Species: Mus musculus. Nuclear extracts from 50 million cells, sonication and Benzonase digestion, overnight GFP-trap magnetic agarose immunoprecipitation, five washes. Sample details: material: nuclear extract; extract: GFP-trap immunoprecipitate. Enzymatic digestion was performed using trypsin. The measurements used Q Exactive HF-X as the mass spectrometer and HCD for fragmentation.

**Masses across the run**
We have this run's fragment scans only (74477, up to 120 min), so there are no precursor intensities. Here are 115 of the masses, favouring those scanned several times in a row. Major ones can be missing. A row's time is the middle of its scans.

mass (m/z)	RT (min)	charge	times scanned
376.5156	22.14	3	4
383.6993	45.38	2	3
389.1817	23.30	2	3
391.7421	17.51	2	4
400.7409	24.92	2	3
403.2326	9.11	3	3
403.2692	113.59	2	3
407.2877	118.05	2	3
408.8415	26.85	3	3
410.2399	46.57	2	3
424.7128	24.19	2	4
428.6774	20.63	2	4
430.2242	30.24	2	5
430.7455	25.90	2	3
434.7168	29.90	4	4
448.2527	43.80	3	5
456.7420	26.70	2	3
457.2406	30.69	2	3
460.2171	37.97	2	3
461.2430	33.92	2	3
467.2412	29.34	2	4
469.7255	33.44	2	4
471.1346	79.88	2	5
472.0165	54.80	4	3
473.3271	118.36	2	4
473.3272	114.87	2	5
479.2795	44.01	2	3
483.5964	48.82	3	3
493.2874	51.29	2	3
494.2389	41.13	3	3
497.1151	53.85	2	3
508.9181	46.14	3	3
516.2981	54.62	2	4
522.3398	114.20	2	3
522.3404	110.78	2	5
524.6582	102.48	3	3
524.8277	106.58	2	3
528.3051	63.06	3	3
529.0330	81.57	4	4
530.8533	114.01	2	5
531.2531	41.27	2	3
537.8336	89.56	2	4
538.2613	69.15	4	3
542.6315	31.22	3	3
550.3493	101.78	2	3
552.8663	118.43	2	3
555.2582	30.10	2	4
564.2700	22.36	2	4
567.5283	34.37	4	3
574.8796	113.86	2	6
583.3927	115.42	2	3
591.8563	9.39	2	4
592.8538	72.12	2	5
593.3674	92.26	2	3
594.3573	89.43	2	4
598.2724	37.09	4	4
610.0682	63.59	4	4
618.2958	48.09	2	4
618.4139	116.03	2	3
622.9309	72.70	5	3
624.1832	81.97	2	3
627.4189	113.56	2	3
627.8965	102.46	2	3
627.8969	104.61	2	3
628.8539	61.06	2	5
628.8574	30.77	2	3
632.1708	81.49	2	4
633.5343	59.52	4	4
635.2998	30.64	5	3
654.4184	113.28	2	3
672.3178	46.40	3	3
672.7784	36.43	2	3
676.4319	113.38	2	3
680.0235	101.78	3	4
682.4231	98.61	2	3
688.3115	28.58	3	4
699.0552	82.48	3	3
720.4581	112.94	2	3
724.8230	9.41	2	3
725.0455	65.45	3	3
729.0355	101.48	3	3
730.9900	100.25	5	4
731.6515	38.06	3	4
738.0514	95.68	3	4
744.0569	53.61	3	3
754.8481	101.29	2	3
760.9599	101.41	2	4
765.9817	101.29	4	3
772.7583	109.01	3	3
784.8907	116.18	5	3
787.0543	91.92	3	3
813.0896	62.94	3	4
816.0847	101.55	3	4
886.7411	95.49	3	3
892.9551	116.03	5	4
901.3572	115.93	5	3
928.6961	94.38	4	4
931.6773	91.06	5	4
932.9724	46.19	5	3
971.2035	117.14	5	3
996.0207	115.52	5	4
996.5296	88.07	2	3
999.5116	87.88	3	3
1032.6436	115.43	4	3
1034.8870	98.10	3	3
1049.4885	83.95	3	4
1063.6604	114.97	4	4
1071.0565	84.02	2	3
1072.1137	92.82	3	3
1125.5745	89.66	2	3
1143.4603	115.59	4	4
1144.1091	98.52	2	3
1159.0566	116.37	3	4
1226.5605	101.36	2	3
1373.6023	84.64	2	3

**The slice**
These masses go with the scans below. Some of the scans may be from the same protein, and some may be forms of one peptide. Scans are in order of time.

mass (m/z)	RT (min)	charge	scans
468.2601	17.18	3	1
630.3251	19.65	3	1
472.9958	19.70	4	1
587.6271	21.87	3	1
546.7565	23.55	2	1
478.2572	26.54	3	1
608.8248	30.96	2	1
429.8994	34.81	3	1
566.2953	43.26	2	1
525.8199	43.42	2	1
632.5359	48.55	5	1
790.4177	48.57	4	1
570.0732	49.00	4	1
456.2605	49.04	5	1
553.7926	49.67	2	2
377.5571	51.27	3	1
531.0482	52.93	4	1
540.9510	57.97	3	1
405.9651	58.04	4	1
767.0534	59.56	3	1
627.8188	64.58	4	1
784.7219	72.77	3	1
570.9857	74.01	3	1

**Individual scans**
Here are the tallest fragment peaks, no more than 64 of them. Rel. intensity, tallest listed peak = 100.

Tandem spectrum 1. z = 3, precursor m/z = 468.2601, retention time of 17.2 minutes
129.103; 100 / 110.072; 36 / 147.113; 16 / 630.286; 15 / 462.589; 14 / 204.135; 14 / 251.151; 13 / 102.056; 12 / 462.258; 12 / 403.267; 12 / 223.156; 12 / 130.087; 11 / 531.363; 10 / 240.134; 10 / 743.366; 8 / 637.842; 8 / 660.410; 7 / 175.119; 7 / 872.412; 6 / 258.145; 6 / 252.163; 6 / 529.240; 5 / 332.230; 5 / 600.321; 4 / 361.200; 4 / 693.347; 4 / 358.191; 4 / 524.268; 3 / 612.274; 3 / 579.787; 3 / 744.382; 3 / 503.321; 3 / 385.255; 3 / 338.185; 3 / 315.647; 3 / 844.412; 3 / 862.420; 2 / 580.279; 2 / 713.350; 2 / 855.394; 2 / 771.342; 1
Sequence: NERETLEKAKGK
ID confidence: very strong
Protein: Targeting protein for Xklp2 (Tpx2, A2APB8)
Matched peaks:
y1-H2O	129.103
y1	147.113
b5	630.286
p-NH3+++	462.589
y2	204.135
imm(E)	102.056
p-H2O+++	462.258
y4	403.267
y1-NH3	130.087
y5	531.363
b6	743.366
y6	660.410
b7	872.412
b4	529.240
y3	332.230
b10++	600.321
b5-H2O	612.274
y4-H2O	385.255
b5++	315.647
a7	844.412
b7-NH3	855.394

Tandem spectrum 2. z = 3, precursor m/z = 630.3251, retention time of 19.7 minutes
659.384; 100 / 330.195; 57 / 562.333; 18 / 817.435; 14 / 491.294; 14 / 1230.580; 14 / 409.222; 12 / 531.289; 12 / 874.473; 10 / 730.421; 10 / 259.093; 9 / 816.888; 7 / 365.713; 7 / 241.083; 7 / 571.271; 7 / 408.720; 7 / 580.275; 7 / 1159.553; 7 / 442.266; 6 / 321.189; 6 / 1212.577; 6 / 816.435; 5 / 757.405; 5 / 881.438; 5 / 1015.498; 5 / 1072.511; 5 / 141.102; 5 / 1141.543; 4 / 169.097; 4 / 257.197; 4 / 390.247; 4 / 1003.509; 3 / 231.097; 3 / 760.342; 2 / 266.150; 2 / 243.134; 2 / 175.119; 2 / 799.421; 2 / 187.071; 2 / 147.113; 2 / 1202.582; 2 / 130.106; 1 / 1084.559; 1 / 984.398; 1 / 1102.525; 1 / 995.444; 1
Sequence: KKLEEEEEGSAPATSRK
ID confidence: very strong
Protein: Targeting protein for Xklp2 (Tpx2, A2APB8)
Matched peaks:
y6	659.384
y6++	330.195
y5	562.333
y4	491.294
b11	1230.580
y9	874.473
y7	730.421
int(EE)	259.093
y15++	816.888
y7++	365.713
int(EE-H2O)	241.083
b10-H2O++	571.271
b10++	580.275
b10	1159.553
y6-H2O++	321.189
b11-H2O	1212.577
b6	757.405
b8	1015.498
b9	1072.511
int(AP-CO)	141.102
b10-H2O	1141.543
int(AP)	169.097
b2	257.197
y3	390.247
y10	1003.509
int(EE-CO)	231.097
y14++	760.342
int(LE)	243.134
int(EG)	187.071
y1	147.113
a11	1202.582

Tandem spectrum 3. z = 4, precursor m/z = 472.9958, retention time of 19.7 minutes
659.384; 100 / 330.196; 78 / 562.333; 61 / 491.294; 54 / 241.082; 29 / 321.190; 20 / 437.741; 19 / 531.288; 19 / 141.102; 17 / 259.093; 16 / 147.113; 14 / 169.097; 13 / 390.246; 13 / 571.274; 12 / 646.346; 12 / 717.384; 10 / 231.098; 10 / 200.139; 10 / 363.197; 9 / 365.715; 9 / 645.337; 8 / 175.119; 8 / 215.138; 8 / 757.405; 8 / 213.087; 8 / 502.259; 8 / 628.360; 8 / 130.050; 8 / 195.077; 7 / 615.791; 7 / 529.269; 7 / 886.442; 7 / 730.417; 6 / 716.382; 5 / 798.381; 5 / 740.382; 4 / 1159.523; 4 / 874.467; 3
Same neutral mass as scan 2, in a different charge state and at about the same time. Shared peaks include scan 2's y3, y4, y5, y6, y6++, y7, y7++ and y9.
Sequence: KKLEEEEEGSAPATSRK
ID confidence: very strong
Protein: Targeting protein for Xklp2 (Tpx2, A2APB8)
Matched peaks:
y6	659.384
y6++	330.196
y5	562.333
y4	491.294
int(EE-H2O)	241.082
y6-H2O++	321.190
y9++	437.741
int(AP-CO)	141.102
int(EE)	259.093
y1	147.113
int(AP)	169.097
y3	390.246
b10-H2O++	571.274
int(EE-CO)	231.098
y7++	365.715
b6	757.405
y10++	502.259
b5	628.360
b11++	615.791
b7	886.442
y7	730.417
b6-NH3	740.382
y9	874.467

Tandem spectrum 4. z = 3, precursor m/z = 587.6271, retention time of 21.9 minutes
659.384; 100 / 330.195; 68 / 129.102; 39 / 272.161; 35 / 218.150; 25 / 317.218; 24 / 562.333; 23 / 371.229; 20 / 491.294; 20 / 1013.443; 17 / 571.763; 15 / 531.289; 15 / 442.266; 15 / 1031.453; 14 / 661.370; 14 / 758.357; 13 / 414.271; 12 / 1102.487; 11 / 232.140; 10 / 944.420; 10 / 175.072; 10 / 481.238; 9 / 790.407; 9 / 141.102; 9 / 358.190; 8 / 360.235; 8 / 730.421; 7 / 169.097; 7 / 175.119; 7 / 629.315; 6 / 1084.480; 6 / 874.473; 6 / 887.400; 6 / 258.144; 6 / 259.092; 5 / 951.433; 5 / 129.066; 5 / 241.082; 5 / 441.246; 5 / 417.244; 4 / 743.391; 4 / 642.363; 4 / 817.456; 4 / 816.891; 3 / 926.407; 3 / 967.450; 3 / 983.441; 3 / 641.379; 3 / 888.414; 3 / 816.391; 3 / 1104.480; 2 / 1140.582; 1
Compared with scan 2, the neutral mass is about 128.09 Da lighter. Recurring here: that scan's y4, y5, y6, y6++, y7, y9 and y15++. Moved by the same mass: scan 2's b6 to 629.315 (b5 here), b8 to 887.400 (b7 here), b9 to 944.420 (b8 here), b10 to 1031.453 (b9 here), b11 to 1102.487 (b10 here).
Sequence: KLEEEEEGSAPATSRK
ID confidence: very strong
Protein: Targeting protein for Xklp2 (Tpx2, A2APB8)
Matched peaks:
y6	659.384
y6++	330.195
y1-H2O	129.102
y5	562.333
b3	371.229
y4	491.294
b9-H2O	1013.443
b9	1031.453
b6	758.357
b10	1102.487
b8	944.420
int(AP-CO)	141.102
y7	730.421
int(AP)	169.097
b5	629.315
b10-H2O	1084.480
y9	874.473
b7	887.400
int(EE)	259.092
int(EE-H2O)	241.082
y6-NH3	642.363
y8	817.456
y15++	816.891
b8-H2O	926.407
y6-H2O	641.379

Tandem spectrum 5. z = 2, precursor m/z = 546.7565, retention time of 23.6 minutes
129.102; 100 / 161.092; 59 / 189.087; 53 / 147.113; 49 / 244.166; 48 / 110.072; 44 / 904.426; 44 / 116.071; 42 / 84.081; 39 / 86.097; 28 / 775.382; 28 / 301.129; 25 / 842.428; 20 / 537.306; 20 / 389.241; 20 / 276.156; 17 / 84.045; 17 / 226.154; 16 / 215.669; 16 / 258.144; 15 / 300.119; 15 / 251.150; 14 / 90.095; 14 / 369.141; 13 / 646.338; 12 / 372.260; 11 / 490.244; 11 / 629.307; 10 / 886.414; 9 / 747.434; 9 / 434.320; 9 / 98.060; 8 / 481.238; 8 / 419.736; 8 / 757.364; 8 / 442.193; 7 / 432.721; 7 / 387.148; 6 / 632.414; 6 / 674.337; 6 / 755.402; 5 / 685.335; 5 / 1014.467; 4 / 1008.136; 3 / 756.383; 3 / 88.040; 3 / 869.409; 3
Sequence: STEEQEIEK
ID confidence: very strong
Protein: Targeting protein for Xklp2 (Tpx2, A2APB8)
Matched peaks:
y1-H2O	129.102
a2	161.092
b2	189.087
y1	147.113
y7	904.426
imm(K-NH3)	84.081
imm(L/I)	86.097
y6	775.382
y3	389.241
y2	276.156
imm(E-H2O)	84.045
y2-H2O	258.144
b3-H2O	300.119
int(EEQ-H2O)	369.141
y5	646.338
y7-H2O	886.414
int(EEQ)	387.148

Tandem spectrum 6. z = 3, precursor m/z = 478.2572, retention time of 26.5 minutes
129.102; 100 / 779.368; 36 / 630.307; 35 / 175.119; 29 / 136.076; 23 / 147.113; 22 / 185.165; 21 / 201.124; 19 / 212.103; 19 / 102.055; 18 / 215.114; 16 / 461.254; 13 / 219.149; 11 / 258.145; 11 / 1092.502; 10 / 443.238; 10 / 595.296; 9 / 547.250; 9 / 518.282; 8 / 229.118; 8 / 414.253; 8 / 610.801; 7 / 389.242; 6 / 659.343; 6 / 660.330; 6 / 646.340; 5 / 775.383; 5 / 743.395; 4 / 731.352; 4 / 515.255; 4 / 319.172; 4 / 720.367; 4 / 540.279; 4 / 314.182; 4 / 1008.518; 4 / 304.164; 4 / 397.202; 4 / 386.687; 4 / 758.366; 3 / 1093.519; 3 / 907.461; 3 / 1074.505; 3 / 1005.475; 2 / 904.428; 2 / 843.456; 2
Compared with scan 5, this peptide measures about 340.25 Da heavier. Shared peaks include that scan's y1, y3, y5, y6 and y7.
Sequence: VLKSTEEQEIEK
ID confidence: very strong
Protein: Targeting protein for Xklp2 (Tpx2, A2APB8)
Matched peaks:
y1-H2O	129.102
y1	147.113
a2	185.165
imm(E)	102.055
y2-H2O	258.145
y9	1092.502
y4	518.282
y10++	610.801
y3	389.242
y5	646.340
y6	775.383
y9-H2O	1074.505
y8	1005.475
y7	904.428

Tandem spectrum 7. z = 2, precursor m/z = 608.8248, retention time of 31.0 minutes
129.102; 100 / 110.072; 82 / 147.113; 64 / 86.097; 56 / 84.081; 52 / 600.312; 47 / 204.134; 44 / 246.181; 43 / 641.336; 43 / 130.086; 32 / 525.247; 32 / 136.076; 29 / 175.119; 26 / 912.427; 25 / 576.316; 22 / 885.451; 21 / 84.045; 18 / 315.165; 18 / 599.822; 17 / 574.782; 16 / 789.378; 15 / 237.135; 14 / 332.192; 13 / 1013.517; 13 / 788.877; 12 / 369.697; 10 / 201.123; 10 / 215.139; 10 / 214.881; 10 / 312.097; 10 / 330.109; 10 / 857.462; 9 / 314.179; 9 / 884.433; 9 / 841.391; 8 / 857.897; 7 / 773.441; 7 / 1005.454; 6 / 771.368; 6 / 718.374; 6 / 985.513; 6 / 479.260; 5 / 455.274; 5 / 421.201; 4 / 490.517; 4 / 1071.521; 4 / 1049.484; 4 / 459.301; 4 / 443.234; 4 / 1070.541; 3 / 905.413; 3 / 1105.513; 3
Sequence: QRGIGEPFQGK
ID confidence: very strong
Protein: Targeting protein for Xklp2 (Tpx2, A2APB8)
Matched peaks:
y1-H2O	129.102
y1	147.113
imm(L/I)	86.097
imm(K-NH3)	84.081
p-NH3++	600.312
y2	204.134
b6	641.336
y1-NH3	130.086
y5	576.316
b8	885.451
imm(E-H2O)	84.045
y3-NH3	315.165
p-H2O++	599.822
y3	332.192
b9	1013.517
b7++	369.697
y8-H2O	857.462
y4	479.260
b4	455.274
b8++	443.234
b10	1070.541

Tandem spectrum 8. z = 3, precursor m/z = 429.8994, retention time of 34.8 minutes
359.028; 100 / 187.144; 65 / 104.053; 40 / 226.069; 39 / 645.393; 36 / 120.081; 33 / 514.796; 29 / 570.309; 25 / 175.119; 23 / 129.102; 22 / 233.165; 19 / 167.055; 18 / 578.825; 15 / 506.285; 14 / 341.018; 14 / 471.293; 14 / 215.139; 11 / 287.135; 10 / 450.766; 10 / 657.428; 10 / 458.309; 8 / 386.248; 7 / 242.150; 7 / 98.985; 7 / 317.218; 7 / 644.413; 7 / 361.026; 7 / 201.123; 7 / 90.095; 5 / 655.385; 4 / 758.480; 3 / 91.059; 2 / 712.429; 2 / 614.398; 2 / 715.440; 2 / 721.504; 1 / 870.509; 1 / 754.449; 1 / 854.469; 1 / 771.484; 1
Sequence: MQQEVVELRR
ID confidence: very strong
Protein: Targeting protein for Xklp2 (Tpx2, A2APB8)
Matched peaks:
imm(M)	104.053
y8++	514.796
y9-NH3++	570.309
y1	175.119
y9++	578.825
y8-NH3++	506.285
y7++	450.766
y6++	386.248
y5-NH3	655.385
y6	771.484

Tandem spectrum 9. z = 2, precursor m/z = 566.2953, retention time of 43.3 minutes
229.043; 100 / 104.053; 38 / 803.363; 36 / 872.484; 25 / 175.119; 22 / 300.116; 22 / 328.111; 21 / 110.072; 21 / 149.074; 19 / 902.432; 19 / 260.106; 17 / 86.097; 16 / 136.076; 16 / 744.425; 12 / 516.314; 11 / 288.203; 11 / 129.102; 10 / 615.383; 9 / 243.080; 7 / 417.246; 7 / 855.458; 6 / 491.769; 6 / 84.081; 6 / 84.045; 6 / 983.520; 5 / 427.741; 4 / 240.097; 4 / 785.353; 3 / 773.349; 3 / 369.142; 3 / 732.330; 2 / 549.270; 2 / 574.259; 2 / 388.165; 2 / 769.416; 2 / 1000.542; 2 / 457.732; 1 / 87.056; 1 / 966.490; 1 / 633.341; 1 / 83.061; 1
Sequence: MQQEVVELR
ID confidence: very strong
Protein: Targeting protein for Xklp2 (Tpx2, A2APB8)
Matched peaks:
imm(M)	104.053
y7	872.484
y1	175.119
b2	260.106
imm(L/I)	86.097
y6	744.425
y4	516.314
y2	288.203
y5	615.383
b2-NH3	243.080
y3	417.246
y7-NH3	855.458
y8-H2O++	491.769
imm(E-H2O)	84.045
y8-NH3	983.520
y7-H2O++	427.741
b3	388.165
y8	1000.542

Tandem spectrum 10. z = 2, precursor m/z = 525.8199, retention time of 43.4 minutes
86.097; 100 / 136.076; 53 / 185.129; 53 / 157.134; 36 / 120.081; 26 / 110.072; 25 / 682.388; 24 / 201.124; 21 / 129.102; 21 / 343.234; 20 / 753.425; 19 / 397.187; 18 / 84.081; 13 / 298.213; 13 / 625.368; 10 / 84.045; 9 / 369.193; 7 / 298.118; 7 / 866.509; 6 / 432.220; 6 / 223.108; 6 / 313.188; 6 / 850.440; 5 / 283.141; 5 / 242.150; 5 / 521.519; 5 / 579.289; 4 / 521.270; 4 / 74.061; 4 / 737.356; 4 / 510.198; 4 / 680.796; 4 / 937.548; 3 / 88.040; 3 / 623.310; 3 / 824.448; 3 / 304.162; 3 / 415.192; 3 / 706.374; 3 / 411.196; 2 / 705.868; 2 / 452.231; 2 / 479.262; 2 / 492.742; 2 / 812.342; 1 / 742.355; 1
Sequence: LALAGPGQPVK
ID confidence: very strong
Protein: Targeting protein for Xklp2 (Tpx2, A2APB8)
Matched peaks:
imm(L/I)	86.097
b2	185.129
a2	157.134
y7	682.388
y1-H2O	129.102
y3	343.234
y8	753.425
imm(K-NH3)	84.081
b3	298.213
y6	625.368
imm(Q-NH3)	84.045
y9	866.509
y6++	313.188
int(PGQ)	283.141
int(LAG)	242.150
y10	937.548
Looks chimeric with: DLLHNEDRHDDYFQER/4 at m/z 526.24, with y2 304.162, y3 432.220, b4 479.262, y4 579.289, y5 742.355

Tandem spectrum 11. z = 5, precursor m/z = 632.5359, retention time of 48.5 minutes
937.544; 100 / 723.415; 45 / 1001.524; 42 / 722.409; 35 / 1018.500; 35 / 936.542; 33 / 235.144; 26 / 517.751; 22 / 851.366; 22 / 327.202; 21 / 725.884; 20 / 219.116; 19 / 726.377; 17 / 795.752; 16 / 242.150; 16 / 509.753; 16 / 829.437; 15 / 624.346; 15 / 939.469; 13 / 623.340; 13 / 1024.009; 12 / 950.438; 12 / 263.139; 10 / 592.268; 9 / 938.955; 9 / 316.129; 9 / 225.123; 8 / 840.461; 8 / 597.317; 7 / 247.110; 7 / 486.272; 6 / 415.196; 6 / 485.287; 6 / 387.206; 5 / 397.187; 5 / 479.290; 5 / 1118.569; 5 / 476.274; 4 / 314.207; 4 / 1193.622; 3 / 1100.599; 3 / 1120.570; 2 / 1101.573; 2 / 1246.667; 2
Sequence: LQQGFVTPLKAVDNTYHKETEKENLQK
ID confidence: strong
Protein: Targeting protein for Xklp2 (Tpx2, A2APB8)
Matched peaks:
y20+++	795.752
b2	242.150
y21+++	829.437
y17++	1024.009
y15++	938.955
b2-NH3	225.123
y9	1118.569
y10	1246.667

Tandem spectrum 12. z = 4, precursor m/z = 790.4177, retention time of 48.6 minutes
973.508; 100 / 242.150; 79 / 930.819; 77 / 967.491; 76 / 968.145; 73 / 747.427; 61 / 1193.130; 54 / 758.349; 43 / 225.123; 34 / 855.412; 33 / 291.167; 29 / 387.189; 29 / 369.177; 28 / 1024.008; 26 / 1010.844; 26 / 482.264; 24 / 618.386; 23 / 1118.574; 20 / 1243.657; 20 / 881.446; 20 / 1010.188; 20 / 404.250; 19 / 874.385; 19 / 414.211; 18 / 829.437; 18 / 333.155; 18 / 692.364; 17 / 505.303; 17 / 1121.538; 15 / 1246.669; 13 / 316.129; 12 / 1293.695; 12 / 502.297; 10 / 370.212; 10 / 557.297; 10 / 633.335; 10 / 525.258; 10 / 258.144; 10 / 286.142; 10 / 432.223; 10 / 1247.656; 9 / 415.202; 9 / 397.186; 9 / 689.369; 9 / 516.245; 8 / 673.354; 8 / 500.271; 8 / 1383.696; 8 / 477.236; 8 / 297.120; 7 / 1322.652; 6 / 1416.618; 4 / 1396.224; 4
The same neutral mass as scan 11, in a different charge state and at about the same time. Shared peaks include that scan's b2, y9, y10, y17++ and y21+++.
Sequence: LQQGFVTPLKAVDNTYHKETEKENLQK
ID confidence: strong
Protein: Targeting protein for Xklp2 (Tpx2, A2APB8)
Matched peaks:
b2	242.150
y20++	1193.130
b2-NH3	225.123
int(EKE)	387.189
int(EKE-H2O)	369.177
y17++	1024.008
y9	1118.574
y21++	1243.657
y14++	881.446
y21+++	829.437
int(QGF)	333.155
y11++	692.364
y10	1246.669
y4	502.297
b3	370.212
y2-NH3	258.144
int(AVD)	286.142
int(QGFV)	432.223
b6	673.354

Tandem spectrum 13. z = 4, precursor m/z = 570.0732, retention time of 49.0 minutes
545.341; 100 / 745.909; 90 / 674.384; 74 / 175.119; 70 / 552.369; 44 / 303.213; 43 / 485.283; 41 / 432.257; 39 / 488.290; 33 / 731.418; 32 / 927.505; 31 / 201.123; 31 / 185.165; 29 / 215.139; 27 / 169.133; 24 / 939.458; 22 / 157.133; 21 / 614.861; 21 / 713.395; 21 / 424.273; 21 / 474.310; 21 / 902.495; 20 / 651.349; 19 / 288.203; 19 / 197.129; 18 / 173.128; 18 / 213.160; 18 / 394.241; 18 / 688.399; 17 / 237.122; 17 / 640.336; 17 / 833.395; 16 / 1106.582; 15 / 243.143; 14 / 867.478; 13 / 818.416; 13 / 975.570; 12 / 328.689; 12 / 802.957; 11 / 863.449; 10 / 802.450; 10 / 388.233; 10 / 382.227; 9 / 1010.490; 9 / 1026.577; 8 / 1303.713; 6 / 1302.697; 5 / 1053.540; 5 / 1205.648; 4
Sequence: RAPVKPPTQPVGFDLEIEKR
ID confidence: very strong
Protein: Targeting protein for Xklp2 (Tpx2, A2APB8)
Matched peaks:
y4	545.341
b14++	745.909
y5	674.384
y1	175.119
b5	552.369
y2	303.213
y3	432.257
b9++	488.290
y16++	927.505
int(PV-CO)	169.133
b12++	614.861
b4	424.273
y7	902.495
int(PV)	197.129
y6++	394.241
b13++	688.399
y9	1106.582
b9	975.570
y5-H2O++	328.689
b15++ isotope	802.957
y15++	863.449
b15++	802.450
y11	1302.697
y10	1205.648

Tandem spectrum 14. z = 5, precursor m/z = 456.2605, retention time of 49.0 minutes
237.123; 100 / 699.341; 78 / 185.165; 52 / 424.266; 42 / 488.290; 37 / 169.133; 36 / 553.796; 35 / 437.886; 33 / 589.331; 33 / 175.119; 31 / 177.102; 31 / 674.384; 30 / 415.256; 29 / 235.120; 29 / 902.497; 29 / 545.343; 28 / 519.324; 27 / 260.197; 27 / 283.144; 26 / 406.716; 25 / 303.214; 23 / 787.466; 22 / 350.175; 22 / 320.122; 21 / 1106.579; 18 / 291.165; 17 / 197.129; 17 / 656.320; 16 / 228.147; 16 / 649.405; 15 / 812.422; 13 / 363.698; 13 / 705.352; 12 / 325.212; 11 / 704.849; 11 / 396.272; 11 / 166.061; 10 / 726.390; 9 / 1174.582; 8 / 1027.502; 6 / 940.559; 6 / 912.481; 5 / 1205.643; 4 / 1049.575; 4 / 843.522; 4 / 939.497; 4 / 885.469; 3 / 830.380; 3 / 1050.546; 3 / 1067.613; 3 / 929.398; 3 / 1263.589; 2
The same neutral mass as scan 13, in a different charge state and at about the same time. The peaks in common include scan 13's b9++, y1, y2, y4, y5, y7, y9 and y10.
Sequence: RAPVKPPTQPVGFDLEIEKR
ID confidence: very strong
Protein: Targeting protein for Xklp2 (Tpx2, A2APB8)
Matched peaks:
b4	424.266
b9++	488.290
y9++	553.796
y1	175.119
y5	674.384
b8-H2O++	415.256
y7	902.497
y4	545.343
y2	303.214
y6	787.466
int(GFD)	320.122
y9	1106.579
b2	228.147
b6	649.405
b6++	325.212
a4	396.272
y10	1205.643
y8	1049.575
y7-NH3	885.469

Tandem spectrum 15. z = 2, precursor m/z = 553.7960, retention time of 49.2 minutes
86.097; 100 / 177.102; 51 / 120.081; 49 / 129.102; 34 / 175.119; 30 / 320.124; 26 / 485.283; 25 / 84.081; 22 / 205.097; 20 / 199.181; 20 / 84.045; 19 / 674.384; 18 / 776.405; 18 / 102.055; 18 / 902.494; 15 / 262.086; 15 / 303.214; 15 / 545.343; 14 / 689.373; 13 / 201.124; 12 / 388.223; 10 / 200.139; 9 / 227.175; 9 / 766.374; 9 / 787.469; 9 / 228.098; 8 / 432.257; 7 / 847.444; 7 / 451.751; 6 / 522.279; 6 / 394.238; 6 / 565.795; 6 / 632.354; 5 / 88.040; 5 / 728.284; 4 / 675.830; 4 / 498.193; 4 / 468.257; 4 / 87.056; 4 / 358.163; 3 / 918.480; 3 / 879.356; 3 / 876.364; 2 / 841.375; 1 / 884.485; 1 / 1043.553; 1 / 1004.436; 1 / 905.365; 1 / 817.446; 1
Against scan 13, the neutral mass is about 1170.69 Da lighter. Shared peaks include that scan's y1, y2, y3, y4, y5, y6++ and y7.
Sequence: GFDLEIEKR
ID confidence: very strong
Protein: Targeting protein for Xklp2 (Tpx2, A2APB8)
Matched peaks:
imm(L/I)	86.097
a2	177.102
imm(F)	120.081
y1	175.119
b3	320.124
imm(K-NH3)	84.081
b2	205.097
imm(E-H2O)	84.045
y5	674.384
imm(E)	102.055
y7	902.494
y2	303.214
y4	545.343
y6	787.469
y3	432.257
y7++	451.751
y6++	394.238
imm(D)	88.040
int(DLE)	358.163
y7-H2O	884.485

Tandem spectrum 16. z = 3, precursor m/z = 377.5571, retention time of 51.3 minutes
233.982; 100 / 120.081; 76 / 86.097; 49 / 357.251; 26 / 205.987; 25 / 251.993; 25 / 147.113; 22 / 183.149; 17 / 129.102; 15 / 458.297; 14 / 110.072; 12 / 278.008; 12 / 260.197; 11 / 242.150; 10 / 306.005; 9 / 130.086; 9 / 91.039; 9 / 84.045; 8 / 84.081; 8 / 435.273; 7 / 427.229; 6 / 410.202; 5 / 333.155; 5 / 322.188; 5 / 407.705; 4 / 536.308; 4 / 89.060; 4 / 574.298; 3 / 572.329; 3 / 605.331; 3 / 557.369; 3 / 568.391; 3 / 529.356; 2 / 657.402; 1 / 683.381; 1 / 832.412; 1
Sequence: LQQGFVTPLK
ID confidence: very strong
Protein: Targeting protein for Xklp2 (Tpx2, A2APB8)
Matched peaks:
imm(F)	120.081
imm(L/I)	86.097
y3	357.251
y1	147.113
y1-H2O	129.102
y4	458.297
y2	260.197
b2	242.150
y1-NH3	130.086
imm(Q-NH3)	84.045
imm(K-NH3)	84.081
b4	427.229
b4-NH3	410.202
int(QGF)	333.155
b5	574.298
y5	557.369

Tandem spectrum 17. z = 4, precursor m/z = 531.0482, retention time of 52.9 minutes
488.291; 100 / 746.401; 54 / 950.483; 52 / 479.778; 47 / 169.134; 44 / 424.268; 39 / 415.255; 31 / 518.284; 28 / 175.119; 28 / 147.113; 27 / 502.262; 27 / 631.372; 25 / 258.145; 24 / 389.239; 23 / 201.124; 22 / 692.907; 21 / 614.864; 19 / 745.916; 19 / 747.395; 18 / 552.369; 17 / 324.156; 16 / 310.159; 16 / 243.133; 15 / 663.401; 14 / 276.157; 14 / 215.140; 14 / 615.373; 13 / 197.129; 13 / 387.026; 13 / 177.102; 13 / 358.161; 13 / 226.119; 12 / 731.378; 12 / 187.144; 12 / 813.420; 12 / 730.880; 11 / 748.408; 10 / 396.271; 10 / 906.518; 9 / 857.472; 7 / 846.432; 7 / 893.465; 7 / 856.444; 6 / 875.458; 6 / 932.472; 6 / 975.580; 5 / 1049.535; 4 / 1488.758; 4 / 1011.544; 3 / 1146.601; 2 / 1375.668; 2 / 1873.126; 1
Relative to scan 13, this peptide measures about 156.10 Da lighter. Recurring here: scan 13's b4, b5, b9, b9++, b12++ and b14++. Moved by the same mass: scan 13's y2 to 147.113 (y1 here), y3 to 276.157 (y2 here), y4 to 389.239 (y3 here), y5 to 518.284 (y4 here), y7 to 746.401 (y6 here).
Sequence: RAPVKPPTQPVGFDLEIEK
ID confidence: very strong
Protein: Targeting protein for Xklp2 (Tpx2, A2APB8)
Matched peaks:
b9++	488.291
y6	746.401
y8	950.483
b9-NH3++	479.778
int(PV-CO)	169.134
b4	424.268
b8-H2O++	415.255
y4	518.284
y1	147.113
y5	631.372
y2-H2O	258.145
y3	389.239
b12++	614.864
b14++	745.916
b5	552.369
int(LE)	243.133
y2	276.157
int(LE-CO)	215.140
int(PV)	197.129
int(DLE)	358.161
int(QP)	226.119
a4	396.271
y7	893.465
y7-H2O	875.458
y8-H2O	932.472
b9	975.580
y9	1049.535
y10	1146.601

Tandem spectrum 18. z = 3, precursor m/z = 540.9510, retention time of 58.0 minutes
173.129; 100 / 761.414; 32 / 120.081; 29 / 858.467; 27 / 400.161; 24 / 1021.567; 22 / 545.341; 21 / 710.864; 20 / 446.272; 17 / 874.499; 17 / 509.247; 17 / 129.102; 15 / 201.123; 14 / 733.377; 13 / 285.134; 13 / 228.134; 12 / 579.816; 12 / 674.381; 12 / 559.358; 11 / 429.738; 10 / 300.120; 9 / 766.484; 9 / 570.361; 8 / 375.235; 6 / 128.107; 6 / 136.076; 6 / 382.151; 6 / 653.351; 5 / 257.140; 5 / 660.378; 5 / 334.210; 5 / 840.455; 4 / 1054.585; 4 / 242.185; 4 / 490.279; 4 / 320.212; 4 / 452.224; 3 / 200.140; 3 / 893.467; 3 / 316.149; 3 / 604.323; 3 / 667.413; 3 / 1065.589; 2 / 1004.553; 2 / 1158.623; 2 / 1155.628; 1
Sequence: TVDFHFLTDERIK
ID confidence: very strong
Protein: Targeting protein for Xklp2 (Tpx2, A2APB8)
Matched peaks:
a2	173.129
y6	761.414
imm(F)	120.081
int(DFH)	400.161
y8	1021.567
y4	545.341
y11++	710.864
y7	874.499
y1-H2O	129.102
b2	201.123
int(FH)	285.134
y9++	579.816
y10++	653.351
int(FH-CO)	257.140
y2-H2O	242.185
y3-NH3++	200.140
b3	316.149
y9	1158.623

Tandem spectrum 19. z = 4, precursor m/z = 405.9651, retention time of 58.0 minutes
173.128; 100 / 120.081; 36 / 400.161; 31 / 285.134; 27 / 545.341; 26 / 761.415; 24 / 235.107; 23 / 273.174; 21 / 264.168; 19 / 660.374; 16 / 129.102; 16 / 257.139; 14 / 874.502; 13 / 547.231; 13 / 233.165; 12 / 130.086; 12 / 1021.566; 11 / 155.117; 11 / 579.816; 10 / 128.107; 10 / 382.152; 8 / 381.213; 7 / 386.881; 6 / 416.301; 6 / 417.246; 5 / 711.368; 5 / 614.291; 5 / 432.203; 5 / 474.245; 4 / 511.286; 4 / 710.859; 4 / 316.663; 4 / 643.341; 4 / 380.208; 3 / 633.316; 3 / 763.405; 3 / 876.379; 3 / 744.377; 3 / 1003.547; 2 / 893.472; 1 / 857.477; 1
The same neutral mass as scan 18, at another charge and at about the same time. Shared peaks include that scan's y4, y6, y7, y8, y9++ and y11++.
Sequence: TVDFHFLTDERIK
ID confidence: very strong
Protein: Targeting protein for Xklp2 (Tpx2, A2APB8)
Matched peaks:
a2	173.128
imm(F)	120.081
int(DFH)	400.161
int(FH)	285.134
y4	545.341
y6	761.415
y4++	273.174
y4-H2O++	264.168
y5	660.374
y1-H2O	129.102
int(FH-CO)	257.139
y7	874.502
int(DFHF)	547.231
y1-NH3	130.086
y8	1021.566
y9++	579.816
y6++	381.213
y9+++	386.881
y3	416.301
int(FHF)	432.203
y11+++	474.245
y8++	511.286
y11++	710.859
y5-NH3	643.341
y8-H2O	1003.547
y7-NH3	857.477

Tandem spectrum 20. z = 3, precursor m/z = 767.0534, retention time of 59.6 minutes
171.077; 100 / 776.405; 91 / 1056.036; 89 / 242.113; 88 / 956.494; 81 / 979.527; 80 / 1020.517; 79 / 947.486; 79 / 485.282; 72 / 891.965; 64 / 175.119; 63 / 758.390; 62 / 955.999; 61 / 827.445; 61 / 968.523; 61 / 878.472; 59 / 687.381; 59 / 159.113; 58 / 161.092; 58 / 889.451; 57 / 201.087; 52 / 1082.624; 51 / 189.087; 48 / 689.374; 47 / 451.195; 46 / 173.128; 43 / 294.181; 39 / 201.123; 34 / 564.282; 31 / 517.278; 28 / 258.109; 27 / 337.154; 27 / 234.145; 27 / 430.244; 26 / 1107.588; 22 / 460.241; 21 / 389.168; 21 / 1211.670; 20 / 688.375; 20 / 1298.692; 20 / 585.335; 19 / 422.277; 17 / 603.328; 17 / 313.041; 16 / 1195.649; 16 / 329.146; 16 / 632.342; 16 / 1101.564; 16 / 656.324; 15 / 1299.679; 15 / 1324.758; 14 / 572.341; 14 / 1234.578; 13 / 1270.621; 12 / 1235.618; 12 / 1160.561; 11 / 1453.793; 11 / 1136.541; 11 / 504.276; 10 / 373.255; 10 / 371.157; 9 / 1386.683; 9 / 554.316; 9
Sequence: STAEQEAEELEKLQQYKFK
ID confidence: very strong
Protein: Targeting protein for Xklp2 (Tpx2, A2APB8)
Matched peaks:
b2-H2O	171.077
y17++	1056.036
b3-H2O	242.113
y15++ isotope	956.494
y16++	1020.517
y15-NH3++	947.486
y14++	891.965
y15++	955.999
y13++	827.445
a2	161.092
y8	1082.624
b2	189.087
y2	294.181
b4	389.168
y9	1211.670
y4	585.335
y3	422.277
int(AEQ)	329.146
y10	1324.758
y11	1453.793
b4-H2O	371.157

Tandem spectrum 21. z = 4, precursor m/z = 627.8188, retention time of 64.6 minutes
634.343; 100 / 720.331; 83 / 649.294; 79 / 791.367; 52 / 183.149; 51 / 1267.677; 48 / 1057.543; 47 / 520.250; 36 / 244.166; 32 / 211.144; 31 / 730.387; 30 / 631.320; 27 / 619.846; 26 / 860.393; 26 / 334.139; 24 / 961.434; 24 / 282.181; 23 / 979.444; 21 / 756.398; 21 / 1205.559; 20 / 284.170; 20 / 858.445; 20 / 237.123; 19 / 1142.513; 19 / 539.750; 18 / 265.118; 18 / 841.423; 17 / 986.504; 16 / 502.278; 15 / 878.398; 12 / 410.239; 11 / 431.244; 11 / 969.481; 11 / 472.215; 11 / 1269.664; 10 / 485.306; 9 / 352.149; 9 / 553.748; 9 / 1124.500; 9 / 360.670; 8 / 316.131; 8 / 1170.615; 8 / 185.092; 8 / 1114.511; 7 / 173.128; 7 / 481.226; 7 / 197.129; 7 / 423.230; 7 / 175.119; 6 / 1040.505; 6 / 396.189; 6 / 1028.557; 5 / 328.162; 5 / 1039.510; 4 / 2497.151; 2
Sequence: RTFDEAASTYVPIAQQVEAFHK
ID confidence: very strong
Protein: Targeting protein for Xklp2 (Tpx2, A2APB8)
Matched peaks:
y11++	634.343
b6	720.331
b5	649.294
b7	791.367
int(PI-CO)	183.149
y11	1267.677
y9	1057.543
b4	520.250
int(PI)	211.144
y6	730.387
y5	631.320
b8-H2O	860.393
int(STY-H2O)	334.139
b9-H2O	961.434
int(PIA)	282.181
b9	979.444
y13-H2O++	756.398
y2	284.170
y7	858.445
int(TY-CO)	237.123
b10	1142.513
int(TY)	265.118
y7-NH3	841.423
y8	986.504
y4	502.278
b8	878.398
int(PIAQ)	410.239
y3	431.244
y8-NH3	969.481
int(STY)	352.149
b10-H2O	1124.500
b6++	360.670
y10	1170.615
a10	1114.511
b9-H2O++	481.226
int(VP)	197.129
y11+++	423.230
y9-NH3	1040.505
b7++	396.189
int(AQQ)	328.162
b19++	1039.510

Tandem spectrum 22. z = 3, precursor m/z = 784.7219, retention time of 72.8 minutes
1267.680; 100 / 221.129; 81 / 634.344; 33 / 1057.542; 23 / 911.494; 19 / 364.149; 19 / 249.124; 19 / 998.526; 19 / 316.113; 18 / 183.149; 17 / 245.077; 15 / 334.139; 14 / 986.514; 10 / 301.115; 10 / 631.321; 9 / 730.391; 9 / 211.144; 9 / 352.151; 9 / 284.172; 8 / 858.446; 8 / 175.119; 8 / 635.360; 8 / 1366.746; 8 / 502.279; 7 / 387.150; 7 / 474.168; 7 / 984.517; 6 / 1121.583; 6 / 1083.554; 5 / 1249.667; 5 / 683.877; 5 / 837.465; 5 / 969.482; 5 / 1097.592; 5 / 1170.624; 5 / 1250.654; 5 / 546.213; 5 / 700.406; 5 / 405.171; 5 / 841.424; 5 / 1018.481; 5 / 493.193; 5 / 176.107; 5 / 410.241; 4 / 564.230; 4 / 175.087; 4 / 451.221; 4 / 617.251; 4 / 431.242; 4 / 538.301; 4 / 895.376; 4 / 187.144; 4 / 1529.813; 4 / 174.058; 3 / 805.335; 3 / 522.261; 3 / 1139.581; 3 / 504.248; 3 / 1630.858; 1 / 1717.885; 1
Relative to scan 21, the neutral mass is about 156.10 Da lighter. Shared peaks include that scan's y5, y6, y7, y8, y9, y10, y11 and y11++. Shifted by that mass: scan 21's b4 to 364.149 (b3 here), b5 to 493.193 (b4 here), b6 to 564.230 (b5 here).
Sequence: TFDEAASTYVPIAQQVEAFHK
ID confidence: very strong
Protein: Targeting protein for Xklp2 (Tpx2, A2APB8)
Matched peaks:
y11	1267.680
a2	221.129
y11++	634.344
y9	1057.542
b3	364.149
b2	249.124
int(DEA)	316.113
int(PI-CO)	183.149
int(DE)	245.077
int(STY-H2O)	334.139
y8	986.514
y5	631.321
y6	730.391
int(PI)	211.144
int(STY)	352.151
y2	284.172
y7	858.446
y12	1366.746
y4	502.279
int(DEAA)	387.150
y11-H2O	1249.667
y12++	683.877
y8-NH3	969.482
y10	1170.624
y11-NH3	1250.654
y7-NH3	841.424
b4	493.193
int(PIAQ)	410.241
b5	564.230
int(STYV)	451.221
b6-H2O	617.251
y3	431.242
int(PIAQQ)	538.301
y13	1529.813
b8-H2O	805.335
y14	1630.858
y15	1717.885

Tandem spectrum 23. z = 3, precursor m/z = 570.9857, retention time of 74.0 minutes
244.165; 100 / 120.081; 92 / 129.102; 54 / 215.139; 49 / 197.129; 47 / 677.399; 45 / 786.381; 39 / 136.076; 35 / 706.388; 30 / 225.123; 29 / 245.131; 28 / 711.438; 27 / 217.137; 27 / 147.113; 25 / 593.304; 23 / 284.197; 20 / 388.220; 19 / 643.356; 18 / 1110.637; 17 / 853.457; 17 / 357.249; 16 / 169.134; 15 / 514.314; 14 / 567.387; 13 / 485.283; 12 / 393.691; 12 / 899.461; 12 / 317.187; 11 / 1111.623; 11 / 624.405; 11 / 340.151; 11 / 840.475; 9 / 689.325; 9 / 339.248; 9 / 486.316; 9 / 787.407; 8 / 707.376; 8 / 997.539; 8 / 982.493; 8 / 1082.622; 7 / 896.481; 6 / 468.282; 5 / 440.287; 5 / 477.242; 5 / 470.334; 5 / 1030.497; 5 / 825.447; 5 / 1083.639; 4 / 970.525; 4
Sequence: ELDPRIFESGPILPK
ID confidence: very strong
Protein: Targeting protein for Xklp2 (Tpx2, A2APB8)
Matched peaks:
y2	244.165
imm(F)	120.081
y1-H2O	129.102
a2	215.139
y12++	677.399
b6-H2O	706.388
b2-H2O	225.123
y7	711.438
y1	147.113
b5-H2O	593.304
y5++	284.197
int(PRIFE)	643.356
b7-H2O	853.457
y3	357.249
int(PRIF)	514.314
y5	567.387
y6	624.405
b3-H2O	340.151
y8	840.475
b6-NH3	707.376
b8-H2O	982.493
y10-H2O	1082.622
y4	470.334
y9-NH3	970.525

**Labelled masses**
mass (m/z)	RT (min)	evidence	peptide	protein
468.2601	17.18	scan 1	NERETLEKAKGK	Tpx2
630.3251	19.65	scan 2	KKLEEEEEGSAPATSRK	Tpx2
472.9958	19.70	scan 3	KKLEEEEEGSAPATSRK	Tpx2
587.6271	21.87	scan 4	KLEEEEEGSAPATSRK	Tpx2
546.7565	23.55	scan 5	STEEQEIEK	Tpx2
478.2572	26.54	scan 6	VLKSTEEQEIEK	Tpx2
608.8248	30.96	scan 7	QRGIGEPFQGK	Tpx2
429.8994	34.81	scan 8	MQQEVVELRR	Tpx2
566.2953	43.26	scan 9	MQQEVVELR	Tpx2
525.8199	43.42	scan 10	LALAGPGQPVK	Tpx2
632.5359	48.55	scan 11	LQQGFVTPLKAVDNTYHKETEKENLQK	Tpx2
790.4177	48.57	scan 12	LQQGFVTPLKAVDNTYHKETEKENLQK	Tpx2
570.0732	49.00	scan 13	RAPVKPPTQPVGFDLEIEKR	Tpx2
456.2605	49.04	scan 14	RAPVKPPTQPVGFDLEIEKR	Tpx2
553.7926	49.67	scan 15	GFDLEIEKR	Tpx2
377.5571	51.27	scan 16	LQQGFVTPLK	Tpx2
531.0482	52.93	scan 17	RAPVKPPTQPVGFDLEIEK	Tpx2
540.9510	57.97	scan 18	TVDFHFLTDERIK	Tpx2
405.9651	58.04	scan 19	TVDFHFLTDERIK	Tpx2
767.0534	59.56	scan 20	STAEQEAEELEKLQQYKFK	Tpx2
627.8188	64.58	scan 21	RTFDEAASTYVPIAQQVEAFHK	Tpx2
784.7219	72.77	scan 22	TFDEAASTYVPIAQQVEAFHK	Tpx2
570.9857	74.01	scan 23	ELDPRIFESGPILPK	Tpx2

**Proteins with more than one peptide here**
- Scans 1, 2, 3, 4, 5, 6, 7, 8, 9, 10, 11, 12, 13, 14, 15, 16, 17, 18, 19, 20, 21, 22 and 23: 19 peptides of Targeting protein for Xklp2 (Tpx2, A2APB8). These scans cover residues 48-58, 66-92, 167-195, 208-219, 223-232, 240-250, 259-271, 317-338, 385-403 and 406-440 of its 745 residues.